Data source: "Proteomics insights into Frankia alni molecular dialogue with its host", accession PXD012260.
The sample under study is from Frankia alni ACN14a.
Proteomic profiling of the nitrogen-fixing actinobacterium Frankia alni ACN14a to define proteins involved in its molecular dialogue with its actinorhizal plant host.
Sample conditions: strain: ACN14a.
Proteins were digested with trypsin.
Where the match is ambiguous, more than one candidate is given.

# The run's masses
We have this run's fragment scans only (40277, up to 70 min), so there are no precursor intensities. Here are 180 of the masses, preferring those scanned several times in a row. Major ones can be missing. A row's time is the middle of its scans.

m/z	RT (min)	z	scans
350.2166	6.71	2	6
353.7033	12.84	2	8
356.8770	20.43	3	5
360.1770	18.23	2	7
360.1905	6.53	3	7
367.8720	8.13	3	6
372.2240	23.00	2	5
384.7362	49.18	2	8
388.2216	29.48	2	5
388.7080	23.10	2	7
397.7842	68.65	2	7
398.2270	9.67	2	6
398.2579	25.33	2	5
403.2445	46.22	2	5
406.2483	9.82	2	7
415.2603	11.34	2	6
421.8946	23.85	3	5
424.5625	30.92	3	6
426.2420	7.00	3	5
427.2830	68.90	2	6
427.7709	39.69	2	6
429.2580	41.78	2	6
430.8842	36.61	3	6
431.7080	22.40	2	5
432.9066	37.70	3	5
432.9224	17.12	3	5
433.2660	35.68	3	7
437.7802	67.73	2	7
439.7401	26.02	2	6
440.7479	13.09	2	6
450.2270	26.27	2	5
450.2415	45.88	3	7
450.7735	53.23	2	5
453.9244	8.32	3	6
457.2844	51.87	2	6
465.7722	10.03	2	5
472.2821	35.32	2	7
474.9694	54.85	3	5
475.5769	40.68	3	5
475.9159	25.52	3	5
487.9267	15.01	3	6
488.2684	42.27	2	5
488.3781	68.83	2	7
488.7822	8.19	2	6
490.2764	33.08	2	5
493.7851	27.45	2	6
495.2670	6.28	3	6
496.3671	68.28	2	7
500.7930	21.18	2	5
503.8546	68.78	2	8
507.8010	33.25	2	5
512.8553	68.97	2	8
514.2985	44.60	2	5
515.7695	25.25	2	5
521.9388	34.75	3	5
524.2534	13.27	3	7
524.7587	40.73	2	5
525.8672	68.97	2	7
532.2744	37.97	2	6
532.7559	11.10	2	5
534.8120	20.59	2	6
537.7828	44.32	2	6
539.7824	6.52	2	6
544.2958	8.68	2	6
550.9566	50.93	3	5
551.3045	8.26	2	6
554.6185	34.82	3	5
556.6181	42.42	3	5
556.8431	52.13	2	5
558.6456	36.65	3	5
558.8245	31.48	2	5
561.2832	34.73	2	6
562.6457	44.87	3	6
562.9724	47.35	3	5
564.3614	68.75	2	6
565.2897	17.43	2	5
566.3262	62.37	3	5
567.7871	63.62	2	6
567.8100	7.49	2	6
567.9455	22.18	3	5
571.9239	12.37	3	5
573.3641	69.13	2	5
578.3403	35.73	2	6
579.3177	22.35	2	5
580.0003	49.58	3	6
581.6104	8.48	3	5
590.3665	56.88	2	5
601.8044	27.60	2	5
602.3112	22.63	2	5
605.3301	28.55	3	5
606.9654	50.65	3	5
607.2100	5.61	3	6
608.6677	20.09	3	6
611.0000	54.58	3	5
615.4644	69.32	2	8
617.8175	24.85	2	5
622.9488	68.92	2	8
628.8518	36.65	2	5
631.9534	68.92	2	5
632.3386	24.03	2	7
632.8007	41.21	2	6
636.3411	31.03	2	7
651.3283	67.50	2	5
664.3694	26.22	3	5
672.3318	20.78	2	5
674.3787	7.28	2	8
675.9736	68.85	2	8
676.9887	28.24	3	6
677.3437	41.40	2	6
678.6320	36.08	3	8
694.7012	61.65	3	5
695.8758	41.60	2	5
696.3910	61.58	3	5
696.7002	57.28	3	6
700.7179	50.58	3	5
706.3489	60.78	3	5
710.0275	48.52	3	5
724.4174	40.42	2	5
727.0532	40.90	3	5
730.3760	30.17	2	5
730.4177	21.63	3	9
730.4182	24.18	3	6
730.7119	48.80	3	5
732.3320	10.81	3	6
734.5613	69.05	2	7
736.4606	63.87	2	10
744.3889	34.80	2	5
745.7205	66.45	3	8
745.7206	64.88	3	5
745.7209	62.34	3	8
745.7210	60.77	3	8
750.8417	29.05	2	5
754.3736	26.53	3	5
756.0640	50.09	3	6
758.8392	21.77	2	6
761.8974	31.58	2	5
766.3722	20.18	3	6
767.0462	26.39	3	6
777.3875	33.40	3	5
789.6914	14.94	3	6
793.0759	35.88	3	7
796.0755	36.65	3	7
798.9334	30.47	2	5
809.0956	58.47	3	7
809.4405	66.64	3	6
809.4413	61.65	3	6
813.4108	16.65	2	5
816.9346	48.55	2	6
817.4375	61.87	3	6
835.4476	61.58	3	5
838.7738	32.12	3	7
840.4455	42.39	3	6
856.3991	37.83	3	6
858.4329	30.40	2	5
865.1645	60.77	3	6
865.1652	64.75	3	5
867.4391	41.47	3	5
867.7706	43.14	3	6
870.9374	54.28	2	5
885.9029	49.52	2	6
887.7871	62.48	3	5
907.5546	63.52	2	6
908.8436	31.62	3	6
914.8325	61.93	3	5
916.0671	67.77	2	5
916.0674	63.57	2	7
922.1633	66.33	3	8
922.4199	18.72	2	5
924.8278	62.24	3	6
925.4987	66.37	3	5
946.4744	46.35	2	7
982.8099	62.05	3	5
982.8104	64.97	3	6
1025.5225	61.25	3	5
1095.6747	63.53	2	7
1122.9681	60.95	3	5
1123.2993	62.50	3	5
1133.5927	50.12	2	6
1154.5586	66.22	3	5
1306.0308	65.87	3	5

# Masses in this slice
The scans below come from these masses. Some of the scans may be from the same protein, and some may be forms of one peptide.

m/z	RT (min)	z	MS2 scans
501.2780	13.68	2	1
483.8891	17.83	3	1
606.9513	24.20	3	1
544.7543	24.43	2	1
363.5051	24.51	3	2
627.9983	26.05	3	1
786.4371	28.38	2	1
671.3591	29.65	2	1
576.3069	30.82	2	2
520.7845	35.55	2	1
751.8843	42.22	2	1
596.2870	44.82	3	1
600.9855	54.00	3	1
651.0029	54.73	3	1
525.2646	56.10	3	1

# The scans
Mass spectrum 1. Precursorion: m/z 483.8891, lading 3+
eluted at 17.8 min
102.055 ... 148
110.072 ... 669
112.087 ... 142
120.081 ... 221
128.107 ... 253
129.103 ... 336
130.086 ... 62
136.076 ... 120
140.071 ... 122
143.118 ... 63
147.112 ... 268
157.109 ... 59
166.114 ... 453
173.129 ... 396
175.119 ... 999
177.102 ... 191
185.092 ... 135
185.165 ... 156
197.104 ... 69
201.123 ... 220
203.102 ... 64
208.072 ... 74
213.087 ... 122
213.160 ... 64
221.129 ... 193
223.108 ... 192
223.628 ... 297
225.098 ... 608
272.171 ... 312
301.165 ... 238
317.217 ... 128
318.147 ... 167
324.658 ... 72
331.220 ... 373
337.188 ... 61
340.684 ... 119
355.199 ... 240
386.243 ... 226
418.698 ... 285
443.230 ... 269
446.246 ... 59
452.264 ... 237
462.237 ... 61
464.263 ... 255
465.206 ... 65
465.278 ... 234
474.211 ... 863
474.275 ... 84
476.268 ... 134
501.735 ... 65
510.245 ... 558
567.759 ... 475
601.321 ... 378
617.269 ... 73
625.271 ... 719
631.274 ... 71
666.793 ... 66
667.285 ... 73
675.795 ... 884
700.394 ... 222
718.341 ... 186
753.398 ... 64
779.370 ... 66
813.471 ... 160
Fragment assignments: {"y1": 175.119, "y10^2": 675.795, "y9^2": 625.271, "immonium H": 110.072, "y7^2": 510.245, "y8^2": 567.759, "a2": 173.129, "b2": 201.123, "immonium R-NH3": 112.087, "immonium Y": 136.076, "y4^2": 340.684, "y10-NH3^2": 667.285, "y10-H2O^2": 666.793, "y7-NH3^2": 501.735, "y1-H2O": 157.109}
Top candidate: VTDDSHDRYWR
Certainty: near certain
Source protein: RNA methyltransferase (FRAAL2087, Q0RNZ9)
Probably mixed in: SHTATHLVHAAFR (3+, m/z 483.26): b2 225.098, y4 464.263, y5 601.321, y6 700.394, y7 813.471

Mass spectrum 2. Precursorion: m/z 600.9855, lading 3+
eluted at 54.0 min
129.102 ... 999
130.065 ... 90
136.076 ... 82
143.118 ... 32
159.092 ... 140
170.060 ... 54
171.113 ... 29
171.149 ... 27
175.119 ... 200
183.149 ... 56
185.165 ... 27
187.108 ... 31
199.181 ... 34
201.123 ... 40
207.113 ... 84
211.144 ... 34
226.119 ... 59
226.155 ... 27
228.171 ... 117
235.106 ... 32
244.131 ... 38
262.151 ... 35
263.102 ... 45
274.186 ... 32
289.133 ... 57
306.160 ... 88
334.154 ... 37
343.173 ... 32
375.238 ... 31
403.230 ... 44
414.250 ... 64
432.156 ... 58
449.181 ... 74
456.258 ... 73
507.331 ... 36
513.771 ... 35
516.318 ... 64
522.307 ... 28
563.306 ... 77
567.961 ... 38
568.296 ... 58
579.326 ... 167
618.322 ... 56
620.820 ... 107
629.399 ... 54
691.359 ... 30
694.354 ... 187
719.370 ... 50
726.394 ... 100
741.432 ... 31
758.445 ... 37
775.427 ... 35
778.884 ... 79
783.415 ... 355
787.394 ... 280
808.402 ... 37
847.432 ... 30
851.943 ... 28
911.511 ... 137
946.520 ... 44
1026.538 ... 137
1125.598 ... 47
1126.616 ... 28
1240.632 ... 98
Fragment assignments: {"y7": 783.415, "y13^2": 787.394, "y1": 175.119, "y12^2": 694.354, "y5": 579.326, "immonium W": 159.092, "y8": 911.511, "y9": 1026.538, "b2": 228.171, "y11^2": 620.820, "y6": 726.394, "y11": 1240.632, "WF-CO internal": 306.160, "y13-NH3^2": 778.884, "y10^2": 563.306, "WFD internal": 449.181, "y8^2": 456.258, "b3": 414.250, "y14^3 isotope": 568.296, "y10": 1125.598, "FD internal": 263.102, "LS internal": 201.123, "DK internal": 244.131, "y14^3": 567.961, "WF internal": 334.154, "y9^2": 513.771, "y2": 262.151, "b2-NH3": 211.144, "FD-CO internal": 235.106, "y3": 375.238, "y4": 522.307}
Top candidate: VKWFDVDKGFGFLSR
Certainty: near certain
Source protein: CspB (csp, Q0RB22)

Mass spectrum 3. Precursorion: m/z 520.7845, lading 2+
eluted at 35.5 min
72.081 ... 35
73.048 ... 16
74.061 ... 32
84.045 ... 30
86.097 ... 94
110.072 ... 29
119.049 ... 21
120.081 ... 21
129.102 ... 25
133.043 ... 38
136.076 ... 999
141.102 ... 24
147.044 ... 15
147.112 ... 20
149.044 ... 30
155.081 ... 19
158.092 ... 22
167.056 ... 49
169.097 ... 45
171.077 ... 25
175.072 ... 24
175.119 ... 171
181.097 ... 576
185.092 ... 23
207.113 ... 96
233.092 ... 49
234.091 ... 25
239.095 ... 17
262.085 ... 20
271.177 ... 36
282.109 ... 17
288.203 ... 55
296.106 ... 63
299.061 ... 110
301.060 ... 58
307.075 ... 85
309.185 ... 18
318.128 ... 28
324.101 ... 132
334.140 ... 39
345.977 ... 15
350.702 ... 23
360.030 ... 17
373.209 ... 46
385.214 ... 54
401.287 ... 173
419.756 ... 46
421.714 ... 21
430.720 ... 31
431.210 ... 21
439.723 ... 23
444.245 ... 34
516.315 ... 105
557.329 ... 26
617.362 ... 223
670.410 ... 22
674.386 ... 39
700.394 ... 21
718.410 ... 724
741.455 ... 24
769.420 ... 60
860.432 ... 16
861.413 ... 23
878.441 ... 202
Fragment assignments: {"immonium L/I": 86.097, "y3": 373.209, "y8^2": 419.756, "y4": 444.245, "immonium E-H2O": 84.045, "y5": 557.329, "y1-H2O": 129.102, "y7": 741.455, "a2": 175.072, "y6": 670.410, "y1": 147.112, "b3-H2O": 282.109}
Top candidate: DSPALLAPEK
Certainty: very likely
Source protein: DUF35 domain-containing protein (FRAAL3516, Q0RK01)
Probably mixed in: YC[Carbamidomethyl]TTDILR (2+, m/z 521.26): y1 175.119, y2 288.203, b2 324.101, y3 401.287, y4 516.315, y5 617.362, y6 718.410, y7 878.441

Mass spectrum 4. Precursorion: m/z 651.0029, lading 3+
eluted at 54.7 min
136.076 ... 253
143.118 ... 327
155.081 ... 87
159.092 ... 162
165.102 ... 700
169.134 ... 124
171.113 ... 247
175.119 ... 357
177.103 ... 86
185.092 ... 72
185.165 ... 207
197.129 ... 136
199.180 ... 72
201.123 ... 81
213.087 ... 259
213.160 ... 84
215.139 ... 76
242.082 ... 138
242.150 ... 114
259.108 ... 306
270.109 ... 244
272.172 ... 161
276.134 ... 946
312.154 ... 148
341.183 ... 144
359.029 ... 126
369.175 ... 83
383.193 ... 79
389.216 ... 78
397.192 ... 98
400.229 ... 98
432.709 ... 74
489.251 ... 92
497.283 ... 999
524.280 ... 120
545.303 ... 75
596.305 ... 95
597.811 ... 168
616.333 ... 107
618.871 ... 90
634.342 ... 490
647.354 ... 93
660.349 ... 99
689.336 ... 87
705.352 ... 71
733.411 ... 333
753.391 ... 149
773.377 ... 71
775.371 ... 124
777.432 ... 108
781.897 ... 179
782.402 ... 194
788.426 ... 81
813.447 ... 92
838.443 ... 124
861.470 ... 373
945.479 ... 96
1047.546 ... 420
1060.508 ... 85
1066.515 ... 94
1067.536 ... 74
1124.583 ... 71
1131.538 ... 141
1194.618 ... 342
Fragment assignments: {"y5": 497.283, "b2": 276.134, "y6": 634.342, "y9": 1047.546, "y8": 861.470, "y1": 175.119, "y10": 1194.618, "y7": 733.411, "LG-CO internal": 143.118, "b2-NH3": 259.108, "PD internal": 213.087, "LG internal": 171.113, "GPD internal": 270.109, "y14^2 isotope": 782.402, "y14^2": 781.897, "y10^2": 597.811, "immonium W": 159.092, "y2": 272.172, "y13^2": 753.391, "PDV internal": 312.154, "y15^2": 838.443, "y9^2": 524.280, "QL internal": 242.150, "y4": 400.229, "GP internal": 155.081, "GPDV internal": 369.175, "LGPD internal": 383.193, "b3": 389.216, "PD-CO internal": 185.092, "y14-NH3^2": 773.377}
Top candidate: FQLGPDVFWQVHPGAPR
Certainty: near certain
Source protein: RNA methyltransferase (FRAAL2087, Q0RNZ9)

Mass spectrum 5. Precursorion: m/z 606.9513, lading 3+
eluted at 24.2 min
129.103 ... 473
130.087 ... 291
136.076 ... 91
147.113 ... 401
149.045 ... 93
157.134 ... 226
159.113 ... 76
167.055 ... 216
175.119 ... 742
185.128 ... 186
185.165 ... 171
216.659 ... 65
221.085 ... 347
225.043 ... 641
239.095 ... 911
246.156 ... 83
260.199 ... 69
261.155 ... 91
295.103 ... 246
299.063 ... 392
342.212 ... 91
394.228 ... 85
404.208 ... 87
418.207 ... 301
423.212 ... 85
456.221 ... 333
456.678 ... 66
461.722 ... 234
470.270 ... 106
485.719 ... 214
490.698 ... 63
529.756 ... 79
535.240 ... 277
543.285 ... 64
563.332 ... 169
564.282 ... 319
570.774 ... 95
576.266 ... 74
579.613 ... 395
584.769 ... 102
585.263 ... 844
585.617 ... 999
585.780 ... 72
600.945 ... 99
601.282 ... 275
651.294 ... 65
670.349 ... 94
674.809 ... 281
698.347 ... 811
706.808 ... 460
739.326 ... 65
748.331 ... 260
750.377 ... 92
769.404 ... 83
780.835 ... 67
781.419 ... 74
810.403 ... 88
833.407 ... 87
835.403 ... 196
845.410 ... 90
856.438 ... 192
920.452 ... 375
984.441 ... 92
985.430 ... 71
Fragment assignments: {"precursor-CH4SO^3": 585.617, "b5": 585.263, "b6": 698.347, "y1-H2O": 129.103, "b12^2": 706.808, "y1": 147.113, "b4": 456.221, "b7^2": 418.207, "y1-NH3": 130.087, "b9^2": 535.240, "precursor-NH3^3": 601.282, "b8^2": 461.722, "b7": 835.403, "b10^2": 584.769, "precursor-H2O^3": 600.945, "a6": 670.349, "y8": 984.441, "y6": 750.377, "y7-CH4SO": 833.407, "b10-NH3^2": 576.266, "y2": 260.199, "y5": 651.294}
Top candidate: RSPDELHSM[Oxidation]VEDM[Oxidation]IK
Certainty: near certain
Source protein: CspB (csp, Q0RB22)

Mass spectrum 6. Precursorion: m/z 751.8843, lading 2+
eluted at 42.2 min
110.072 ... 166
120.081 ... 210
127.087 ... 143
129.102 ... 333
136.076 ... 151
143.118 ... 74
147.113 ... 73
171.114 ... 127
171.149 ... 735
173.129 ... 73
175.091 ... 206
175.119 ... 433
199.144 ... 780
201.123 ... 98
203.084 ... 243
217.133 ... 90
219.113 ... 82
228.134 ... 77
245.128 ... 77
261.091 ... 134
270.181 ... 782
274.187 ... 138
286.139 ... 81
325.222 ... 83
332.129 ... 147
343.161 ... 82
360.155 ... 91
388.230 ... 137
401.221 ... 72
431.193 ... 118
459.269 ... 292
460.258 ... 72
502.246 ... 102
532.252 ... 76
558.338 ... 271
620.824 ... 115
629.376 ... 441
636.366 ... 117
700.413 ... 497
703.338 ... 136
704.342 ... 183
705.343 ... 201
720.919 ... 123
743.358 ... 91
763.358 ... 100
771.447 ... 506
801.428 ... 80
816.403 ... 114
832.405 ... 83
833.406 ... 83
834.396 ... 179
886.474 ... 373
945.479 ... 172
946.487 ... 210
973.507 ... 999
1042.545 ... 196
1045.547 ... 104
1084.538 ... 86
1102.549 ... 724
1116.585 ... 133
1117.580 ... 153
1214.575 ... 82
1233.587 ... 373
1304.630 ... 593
Fragment assignments: {"y11": 973.507, "b3": 270.181, "b2": 199.144, "a2": 171.149, "y12": 1102.549, "y14": 1304.630, "y9": 771.447, "y8": 700.413, "y7": 629.376, "y1": 175.119, "y10": 886.474, "y13": 1233.587, "y5": 459.269, "y6": 558.338, "AM internal": 203.084, "AM-CO internal": 175.091, "AME internal": 332.129, "y4": 388.230, "ME internal": 261.091, "VA internal": 171.114, "VAME internal": 431.193, "y12-H2O": 1084.538, "VA-CO internal": 143.118, "b4": 401.221}
Top candidate: VVAMESDAAAVAAAAR
Certainty: near certain
Source protein: RNA methyltransferase (FRAAL2087, Q0RNZ9)

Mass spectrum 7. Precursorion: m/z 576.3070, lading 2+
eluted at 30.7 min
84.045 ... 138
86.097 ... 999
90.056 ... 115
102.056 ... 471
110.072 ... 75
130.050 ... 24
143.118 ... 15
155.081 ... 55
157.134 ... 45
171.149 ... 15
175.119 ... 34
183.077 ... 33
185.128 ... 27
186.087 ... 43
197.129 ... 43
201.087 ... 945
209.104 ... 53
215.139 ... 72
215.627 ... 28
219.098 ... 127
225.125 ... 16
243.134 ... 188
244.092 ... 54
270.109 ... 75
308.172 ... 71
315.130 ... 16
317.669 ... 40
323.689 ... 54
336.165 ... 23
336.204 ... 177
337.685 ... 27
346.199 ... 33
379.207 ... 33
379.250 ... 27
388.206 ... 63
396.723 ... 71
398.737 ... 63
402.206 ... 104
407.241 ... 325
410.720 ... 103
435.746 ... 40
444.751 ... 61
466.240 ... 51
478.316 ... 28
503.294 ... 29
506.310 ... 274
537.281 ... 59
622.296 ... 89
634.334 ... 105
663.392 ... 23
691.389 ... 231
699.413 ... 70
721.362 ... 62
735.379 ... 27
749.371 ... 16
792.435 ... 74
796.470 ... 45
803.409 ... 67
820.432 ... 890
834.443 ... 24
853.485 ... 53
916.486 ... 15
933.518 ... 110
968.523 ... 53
Fragment assignments: {"immonium L/I": 86.097, "y2-H2O": 201.087, "b8": 820.432, "immonium E": 102.056, "b4": 407.241, "b5": 506.310, "b7": 691.389, "EL internal": 243.134, "b3": 336.204, "immonium E-H2O": 84.045, "y2": 219.098, "y1": 90.056, "b9": 933.518, "b8-NH3^2": 402.206, "b8^2": 410.720, "immonium H": 110.072, "a8": 792.435, "EL-CO internal": 215.139, "VHA internal": 308.172, "b8-NH3": 803.409, "NE internal": 244.092, "HA internal": 209.104, "AN internal": 186.087, "b7^2": 346.199, "HAVA internal": 379.207, "a5": 478.316, "b7-NH3^2": 337.685, "a7": 663.392, "ANE internal": 315.130, "EL-H2O internal": 225.125, "a2": 171.149, "b9-NH3": 916.486}
Top candidate: VVHAVANELEA
Certainty: near certain
Source protein: CspB (csp, Q0RB22)

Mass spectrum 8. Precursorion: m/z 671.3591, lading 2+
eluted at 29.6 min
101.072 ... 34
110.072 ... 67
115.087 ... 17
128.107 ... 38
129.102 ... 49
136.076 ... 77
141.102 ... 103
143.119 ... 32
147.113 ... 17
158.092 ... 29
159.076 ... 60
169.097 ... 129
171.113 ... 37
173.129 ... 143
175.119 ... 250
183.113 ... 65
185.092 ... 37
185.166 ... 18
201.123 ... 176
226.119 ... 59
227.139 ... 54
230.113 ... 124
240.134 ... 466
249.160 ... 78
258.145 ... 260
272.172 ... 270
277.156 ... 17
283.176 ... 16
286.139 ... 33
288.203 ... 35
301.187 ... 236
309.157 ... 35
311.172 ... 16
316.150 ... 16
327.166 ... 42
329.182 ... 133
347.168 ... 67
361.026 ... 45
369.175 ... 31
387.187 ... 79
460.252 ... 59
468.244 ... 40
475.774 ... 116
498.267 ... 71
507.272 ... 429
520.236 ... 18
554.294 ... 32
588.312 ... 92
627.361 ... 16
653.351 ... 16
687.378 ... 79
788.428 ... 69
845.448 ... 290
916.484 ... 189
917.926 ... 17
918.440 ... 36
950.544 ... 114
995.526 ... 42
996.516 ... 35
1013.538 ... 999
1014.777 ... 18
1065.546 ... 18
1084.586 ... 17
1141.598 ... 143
Fragment assignments: {"y10": 1013.538, "b3-H2O": 240.134, "y10^2": 507.272, "y8": 845.448, "b3": 258.145, "y1": 175.119, "a4": 301.187, "y9": 916.484, "b2": 201.123, "a2": 173.129, "y12": 1141.598, "b4": 329.182, "AP internal": 169.097, "TGA internal": 230.113, "AP-CO internal": 141.102, "y5": 588.312, "y6": 687.378, "y10-H2O^2": 498.267, "y7": 788.428, "y3": 347.168, "b2-H2O": 183.113, "TG internal": 159.076, "GAP internal": 226.119, "y4": 460.252, "TGAP internal": 327.166, "y10-H2O": 995.526, "IG internal": 171.113, "y10-NH3": 996.516, "immonium Q": 101.072, "IGD internal": 286.139, "b7": 554.294, "IG-CO internal": 143.119, "y1-NH3": 158.092, "y11": 1084.586, "b4-H2O": 311.172}
Top candidate: VTGAPAGTVQIGDR
Certainty: near certain
Source protein: DUF35 domain-containing protein (FRAAL3516, Q0RK01)

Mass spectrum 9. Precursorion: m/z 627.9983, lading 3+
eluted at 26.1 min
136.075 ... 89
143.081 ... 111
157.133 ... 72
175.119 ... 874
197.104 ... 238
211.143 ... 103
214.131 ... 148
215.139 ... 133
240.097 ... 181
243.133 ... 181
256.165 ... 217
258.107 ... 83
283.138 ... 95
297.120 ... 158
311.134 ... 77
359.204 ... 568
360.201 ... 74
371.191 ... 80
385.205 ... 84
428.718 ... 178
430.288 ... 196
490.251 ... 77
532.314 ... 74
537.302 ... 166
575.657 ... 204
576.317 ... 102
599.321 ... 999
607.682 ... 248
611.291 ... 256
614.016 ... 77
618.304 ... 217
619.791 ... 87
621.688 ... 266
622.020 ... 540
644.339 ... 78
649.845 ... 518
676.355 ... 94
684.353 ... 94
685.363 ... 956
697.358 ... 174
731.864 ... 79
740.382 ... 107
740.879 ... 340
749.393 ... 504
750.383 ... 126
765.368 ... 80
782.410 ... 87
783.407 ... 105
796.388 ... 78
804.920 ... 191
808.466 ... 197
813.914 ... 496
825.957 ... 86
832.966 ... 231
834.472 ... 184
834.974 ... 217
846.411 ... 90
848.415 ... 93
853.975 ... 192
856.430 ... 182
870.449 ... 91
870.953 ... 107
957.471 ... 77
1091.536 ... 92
Fragment assignments: {"y12^2": 599.321, "y1": 175.119, "y13^2": 649.845, "y15^2": 749.393, "y16^2": 813.914, "y15-NH3^2": 740.879, "b3": 256.165, "y3": 430.288, "EQ-H2O internal": 240.097, "LE internal": 243.133, "LE-CO internal": 215.139, "b2": 143.081, "y15-H2O^2": 740.382, "y17^2 isotope": 870.953, "y14-H2O^2": 676.355, "y17^2": 870.449, "b8": 782.410, "b4": 385.205, "EQ internal": 258.107, "LEQ internal": 371.191}
Top candidate: AALEQATPAGSATAPDVRR
Certainty: very likely
Source protein: DUF35 domain-containing protein (FRAAL3516, Q0RK01)

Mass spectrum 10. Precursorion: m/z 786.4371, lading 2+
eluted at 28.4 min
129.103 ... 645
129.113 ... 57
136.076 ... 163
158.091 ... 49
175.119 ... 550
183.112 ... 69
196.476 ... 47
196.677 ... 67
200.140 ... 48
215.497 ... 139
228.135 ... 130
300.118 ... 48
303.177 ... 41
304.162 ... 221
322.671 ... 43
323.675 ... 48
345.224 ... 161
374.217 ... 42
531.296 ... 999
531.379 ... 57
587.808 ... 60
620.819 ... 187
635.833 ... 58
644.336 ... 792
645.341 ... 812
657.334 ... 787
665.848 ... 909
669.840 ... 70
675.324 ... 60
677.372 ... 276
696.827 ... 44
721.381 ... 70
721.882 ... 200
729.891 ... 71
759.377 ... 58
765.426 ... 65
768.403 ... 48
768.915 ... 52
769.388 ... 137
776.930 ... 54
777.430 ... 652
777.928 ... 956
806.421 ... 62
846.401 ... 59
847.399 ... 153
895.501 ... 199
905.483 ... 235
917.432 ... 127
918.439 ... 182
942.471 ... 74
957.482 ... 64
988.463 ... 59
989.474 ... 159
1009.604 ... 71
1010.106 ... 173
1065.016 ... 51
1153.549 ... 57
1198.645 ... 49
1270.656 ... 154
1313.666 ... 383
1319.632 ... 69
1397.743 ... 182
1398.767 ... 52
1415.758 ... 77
Fragment assignments: {"y10^2": 531.296, "precursor-NH3^2": 777.928, "y13^2": 665.848, "y13-NH3^2": 657.334, "precursor-H2O^2": 777.430, "y1": 175.119, "y13-NH3": 1313.666, "y7": 677.372, "y9": 905.483, "b8": 895.501, "b14": 1397.743, "GVA internal": 228.135, "y14^2": 729.891, "y14-NH3^2": 721.381, "y8": 806.421, "immonium R": 129.113, "y1-NH3": 158.091, "b11": 1198.645, "y4": 374.217, "y3": 303.177}
Top candidate: LKPGDRVEFGVAAGR
Certainty: near certain
Source protein: CspB (csp, Q0RB22)

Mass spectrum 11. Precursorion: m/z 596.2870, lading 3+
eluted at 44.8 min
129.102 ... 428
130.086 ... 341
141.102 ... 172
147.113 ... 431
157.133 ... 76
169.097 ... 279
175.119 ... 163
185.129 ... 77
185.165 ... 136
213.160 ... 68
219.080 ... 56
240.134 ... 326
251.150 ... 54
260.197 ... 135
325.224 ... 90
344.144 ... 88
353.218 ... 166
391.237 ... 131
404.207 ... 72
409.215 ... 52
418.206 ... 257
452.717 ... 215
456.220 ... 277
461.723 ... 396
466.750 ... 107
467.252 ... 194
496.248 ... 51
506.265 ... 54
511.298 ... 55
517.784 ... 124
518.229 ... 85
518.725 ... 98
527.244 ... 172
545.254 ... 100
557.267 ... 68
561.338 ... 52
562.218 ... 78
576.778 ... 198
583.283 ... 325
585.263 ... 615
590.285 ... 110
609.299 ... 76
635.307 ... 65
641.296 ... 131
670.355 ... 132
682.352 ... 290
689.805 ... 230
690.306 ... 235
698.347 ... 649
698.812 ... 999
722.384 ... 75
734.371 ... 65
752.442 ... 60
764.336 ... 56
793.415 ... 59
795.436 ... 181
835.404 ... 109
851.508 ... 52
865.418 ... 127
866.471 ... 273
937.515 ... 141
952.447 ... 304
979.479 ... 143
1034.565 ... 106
Relative to scan 5, this peptide measures about 31.99 Da lighter. Shared peaks include that scan's b4, b5, b6, b7, b7^2, b8^2, y1 and y2. Shifted by that mass: that scan's y8 to 952.447.
Fragment assignments: {"b12^2": 698.812, "b6": 698.347, "b5": 585.263, "y1": 147.113, "y1-H2O": 129.102, "b8^2": 461.723, "y1-NH3": 130.086, "y8": 952.447, "b4": 456.220, "b7^2": 418.206, "b12-H2O^2 isotope": 690.306, "b12-H2O^2": 689.805, "b8-H2O^2": 452.717, "b10^2": 576.778, "b9^2": 527.244, "y2": 260.197, "a6": 670.355, "y3": 391.237, "b11^2": 641.296, "y7": 865.418, "precursor-H2O^3": 590.285, "b7": 835.404, "y9^2": 545.254, "b9-NH3^2": 518.725, "VED internal": 344.144, "a5": 557.267, "y6": 734.371, "y5": 635.307, "SM internal": 219.080, "b13^2": 764.336, "y4": 506.265, "LH internal": 251.150}
Top candidate: RSPDELHSMVEDMIK
Certainty: near certain
Source protein: CspB (csp, Q0RB22)
Probably mixed in: GVPAALVSSSFR (2+, m/z 595.83): y1 175.119, y4 496.248, y5 583.283, y6 682.352, y7 795.436, y8 866.471, y9 937.515, y10 1034.565

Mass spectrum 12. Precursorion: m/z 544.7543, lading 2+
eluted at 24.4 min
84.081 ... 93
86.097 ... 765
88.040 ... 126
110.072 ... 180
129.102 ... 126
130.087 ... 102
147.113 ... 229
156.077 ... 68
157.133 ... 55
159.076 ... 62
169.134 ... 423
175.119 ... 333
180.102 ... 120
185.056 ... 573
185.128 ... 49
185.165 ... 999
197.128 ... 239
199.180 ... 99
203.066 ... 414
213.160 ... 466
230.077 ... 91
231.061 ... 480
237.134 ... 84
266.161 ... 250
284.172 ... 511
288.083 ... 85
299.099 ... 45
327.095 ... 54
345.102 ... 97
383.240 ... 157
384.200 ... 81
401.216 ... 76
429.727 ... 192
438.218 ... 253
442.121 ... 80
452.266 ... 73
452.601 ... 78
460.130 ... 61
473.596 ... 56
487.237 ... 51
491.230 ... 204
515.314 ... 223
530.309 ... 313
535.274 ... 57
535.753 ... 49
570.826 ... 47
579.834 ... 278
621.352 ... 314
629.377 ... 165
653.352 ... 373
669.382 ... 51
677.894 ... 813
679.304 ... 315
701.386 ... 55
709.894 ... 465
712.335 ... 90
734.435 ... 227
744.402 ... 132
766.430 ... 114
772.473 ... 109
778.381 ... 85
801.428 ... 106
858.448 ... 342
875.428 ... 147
Fragment assignments: {"y2": 284.172, "b2": 231.061, "a2": 203.066, "y8": 858.448, "y4": 530.309, "y2-H2O": 266.161, "y1": 147.113, "y8^2": 429.727, "immonium H": 110.072, "y5": 629.377, "y3": 383.240, "y6": 744.402, "y1-H2O": 129.102, "a1": 88.040, "y7": 801.428, "y1-NH3": 130.087, "b4": 345.102, "immonium K-NH3": 84.081, "DGG internal": 230.077, "b3": 288.083, "FVH internal": 384.200, "b5-H2O": 442.121, "y7^2": 401.216, "b5": 460.130, "b4-H2O": 327.095, "y9^2": 487.237, "precursor-H2O^2": 535.753}
Top candidate: DDGGDVFVHK
Certainty: near certain
Source protein: CspB (csp, Q0RB22)

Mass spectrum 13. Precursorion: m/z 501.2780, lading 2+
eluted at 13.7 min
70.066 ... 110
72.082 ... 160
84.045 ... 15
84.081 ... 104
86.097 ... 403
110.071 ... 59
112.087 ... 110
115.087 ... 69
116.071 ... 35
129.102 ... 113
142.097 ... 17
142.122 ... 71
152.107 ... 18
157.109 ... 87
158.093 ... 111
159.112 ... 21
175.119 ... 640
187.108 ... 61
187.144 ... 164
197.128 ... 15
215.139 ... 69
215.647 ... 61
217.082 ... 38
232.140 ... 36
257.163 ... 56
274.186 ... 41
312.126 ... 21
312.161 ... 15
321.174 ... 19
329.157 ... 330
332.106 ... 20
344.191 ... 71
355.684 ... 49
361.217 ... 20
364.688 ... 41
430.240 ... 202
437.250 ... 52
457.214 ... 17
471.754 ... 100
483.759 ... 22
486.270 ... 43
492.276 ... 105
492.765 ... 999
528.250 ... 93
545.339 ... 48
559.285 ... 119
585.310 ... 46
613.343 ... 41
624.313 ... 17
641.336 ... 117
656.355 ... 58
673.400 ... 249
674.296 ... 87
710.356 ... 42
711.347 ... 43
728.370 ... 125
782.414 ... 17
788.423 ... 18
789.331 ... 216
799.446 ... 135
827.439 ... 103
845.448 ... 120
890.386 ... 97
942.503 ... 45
Fragment assignments: {"precursor-NH3^2": 492.765, "y1": 175.119, "immonium L/I": 86.097, "b3": 329.157, "y6": 673.400, "immonium V": 72.082, "a8": 799.446, "b7": 728.370, "y8": 845.448, "b6": 641.336, "y1-NH3": 158.093, "immonium R-NH3": 112.087, "precursor-H2O^2": 492.276, "b8": 827.439, "b5": 528.250, "y1-H2O": 157.109, "y3-NH3": 344.191, "SV internal": 187.108, "y2-NH3": 257.163, "b7-H2O^2": 355.684, "y5": 545.339, "b7-NH3": 711.347, "b7-H2O": 710.356, "a6": 613.343, "b7^2": 364.688, "y2": 274.186, "b3-NH3": 312.126, "SV-CO internal": 159.112, "y3": 361.217, "b6^2": 321.174, "y7": 788.423, "b4": 457.214, "b6-NH3": 624.313, "immonium Q-NH3": 84.045, "b6-H2O^2": 312.161}
Top candidate: RGDQALSVR
Certainty: near certain
Source protein: CspB (csp, Q0RB22)

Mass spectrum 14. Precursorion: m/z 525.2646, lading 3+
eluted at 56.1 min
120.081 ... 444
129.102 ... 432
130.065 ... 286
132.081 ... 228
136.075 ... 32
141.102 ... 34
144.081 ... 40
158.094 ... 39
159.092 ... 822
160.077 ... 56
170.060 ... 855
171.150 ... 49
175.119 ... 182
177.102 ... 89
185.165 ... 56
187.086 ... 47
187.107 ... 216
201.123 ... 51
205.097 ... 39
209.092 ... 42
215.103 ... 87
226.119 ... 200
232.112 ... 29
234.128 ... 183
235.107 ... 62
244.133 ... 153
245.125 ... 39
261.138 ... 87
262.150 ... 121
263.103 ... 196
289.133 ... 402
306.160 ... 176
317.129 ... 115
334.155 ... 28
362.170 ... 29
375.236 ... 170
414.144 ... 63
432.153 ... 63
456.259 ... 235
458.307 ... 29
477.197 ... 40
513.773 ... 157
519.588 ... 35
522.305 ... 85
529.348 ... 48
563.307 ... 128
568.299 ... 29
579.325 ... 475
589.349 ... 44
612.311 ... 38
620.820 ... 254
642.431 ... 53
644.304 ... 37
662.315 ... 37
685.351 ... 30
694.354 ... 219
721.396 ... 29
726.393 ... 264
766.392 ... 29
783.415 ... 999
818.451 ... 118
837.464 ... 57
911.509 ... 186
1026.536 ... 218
Relative to scan 2, the neutral mass is about 227.16 Da lighter. Shared peaks include scan 2's y7, y8, y8^2, y9, y9^2, y10^2, y11^2 and y12^2.
Fragment assignments: {"y7": 783.415, "immonium W": 159.092, "y5": 579.325, "immonium F": 120.081, "y6": 726.393, "y11^2": 620.820, "y8^2": 456.259, "y12^2": 694.354, "y9": 1026.536, "DV-CO internal": 187.107, "FD internal": 263.103, "y8": 911.509, "y1": 175.119, "a2": 306.160, "y3": 375.236, "y9^2": 513.773, "y10^2": 563.307, "y2": 262.150, "GF-CO internal": 177.102, "DV internal": 215.103, "y4": 522.305, "FD-CO internal": 235.107, "LS internal": 201.123, "FDVD internal": 477.197, "GF internal": 205.097, "y2-NH3": 245.125, "y1-NH3": 158.094, "y11-NH3^2": 612.311, "precursor-NH3^3": 519.588, "y12-H2O^2": 685.351, "y7-NH3": 766.392, "FDV internal": 362.170, "b2": 334.155}
Top candidate: WFDVDKGFGFLSR
Certainty: near certain
Source protein: CspB (csp, Q0RB22)

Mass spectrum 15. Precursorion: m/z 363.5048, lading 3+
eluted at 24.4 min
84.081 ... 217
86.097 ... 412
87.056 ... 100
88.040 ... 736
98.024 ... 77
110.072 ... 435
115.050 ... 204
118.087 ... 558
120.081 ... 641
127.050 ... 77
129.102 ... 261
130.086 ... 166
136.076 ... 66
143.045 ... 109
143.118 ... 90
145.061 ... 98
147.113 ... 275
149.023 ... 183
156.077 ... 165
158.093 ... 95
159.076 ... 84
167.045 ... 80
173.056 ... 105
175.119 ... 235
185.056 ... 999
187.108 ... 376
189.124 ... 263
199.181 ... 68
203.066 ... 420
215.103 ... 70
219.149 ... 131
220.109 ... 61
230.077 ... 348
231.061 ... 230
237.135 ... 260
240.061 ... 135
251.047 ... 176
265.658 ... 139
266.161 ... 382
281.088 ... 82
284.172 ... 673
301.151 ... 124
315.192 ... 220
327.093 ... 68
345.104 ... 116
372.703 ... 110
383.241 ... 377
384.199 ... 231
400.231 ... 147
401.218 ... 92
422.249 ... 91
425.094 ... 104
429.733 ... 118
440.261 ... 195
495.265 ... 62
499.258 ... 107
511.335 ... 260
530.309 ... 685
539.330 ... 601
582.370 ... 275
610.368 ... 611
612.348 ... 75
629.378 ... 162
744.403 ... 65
Same neutral mass as scan 12, at another charge and at about the same time. The peaks in common include scan 12's b4, y1, y2, y3, y4, y5, y6 and y7^2.
Fragment assignments: {"a1": 88.040, "y4": 530.309, "y2": 284.172, "immonium F": 120.081, "immonium H": 110.072, "a2": 203.066, "y2-H2O": 266.161, "y3": 383.241, "DGG internal": 230.077, "y1": 147.113, "y1-H2O": 129.102, "b2": 231.061, "y5^2": 315.192, "immonium K-NH3": 84.081, "y1-NH3": 130.086, "y5": 629.378, "y4^2": 265.658, "b4": 345.104, "y6^2": 372.703, "y7^2": 401.218, "y5-NH3": 612.348, "b4-H2O": 327.093, "y6": 744.403}
Top candidate: DDGGDVFVHK
Certainty: near certain
Source protein: CspB (csp, Q0RB22)

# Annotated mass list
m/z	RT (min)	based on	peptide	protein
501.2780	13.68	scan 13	RGDQALSVR	csp
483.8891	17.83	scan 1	VTDDSHDRYWR	RNA methyltransferase (Q0RNZ9)
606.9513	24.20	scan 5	RSPDELHSM[Oxidation]VEDM[Oxidation]IK	csp
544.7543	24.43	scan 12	DDGGDVFVHK	csp
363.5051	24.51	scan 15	DDGGDVFVHK	csp
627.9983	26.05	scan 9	AALEQATPAGSATAPDVRR	DUF35 domain-containing protein (Q0RK01)
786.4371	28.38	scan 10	LKPGDRVEFGVAAGR	csp
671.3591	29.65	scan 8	VTGAPAGTVQIGDR	DUF35 domain-containing protein (Q0RK01)
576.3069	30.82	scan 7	VVHAVANELEA	csp
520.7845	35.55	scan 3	DSPALLAPEK	DUF35 domain-containing protein (Q0RK01)
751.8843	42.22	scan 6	VVAMESDAAAVAAAAR	RNA methyltransferase (Q0RNZ9)
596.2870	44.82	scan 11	RSPDELHSMVEDMIK	csp
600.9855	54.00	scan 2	VKWFDVDKGFGFLSR	csp
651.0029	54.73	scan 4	FQLGPDVFWQVHPGAPR	RNA methyltransferase (Q0RNZ9)
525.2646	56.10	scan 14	WFDVDKGFGFLSR	csp

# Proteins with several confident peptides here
- Scans 1, 4 and 6: 3 peptides of RNA methyltransferase (FRAAL2087, Q0RNZ9). These scans cover residues 114-124, 346-362 and 404-419 of its 581 residues.
- Scans 2, 5, 7, 10, 11, 12, 13, 14 and 15: 7 peptides of CspB (csp, Q0RB22). These scans cover residues 6-30, 40-63, 81-95 and 121-131 of its 131 residues.
- Scans 3, 8 and 9: 3 peptides of DUF35 domain-containing protein (FRAAL3516, Q0RK01). These scans cover residues 38-56, 252-261 and 361-374 of its 411 residues.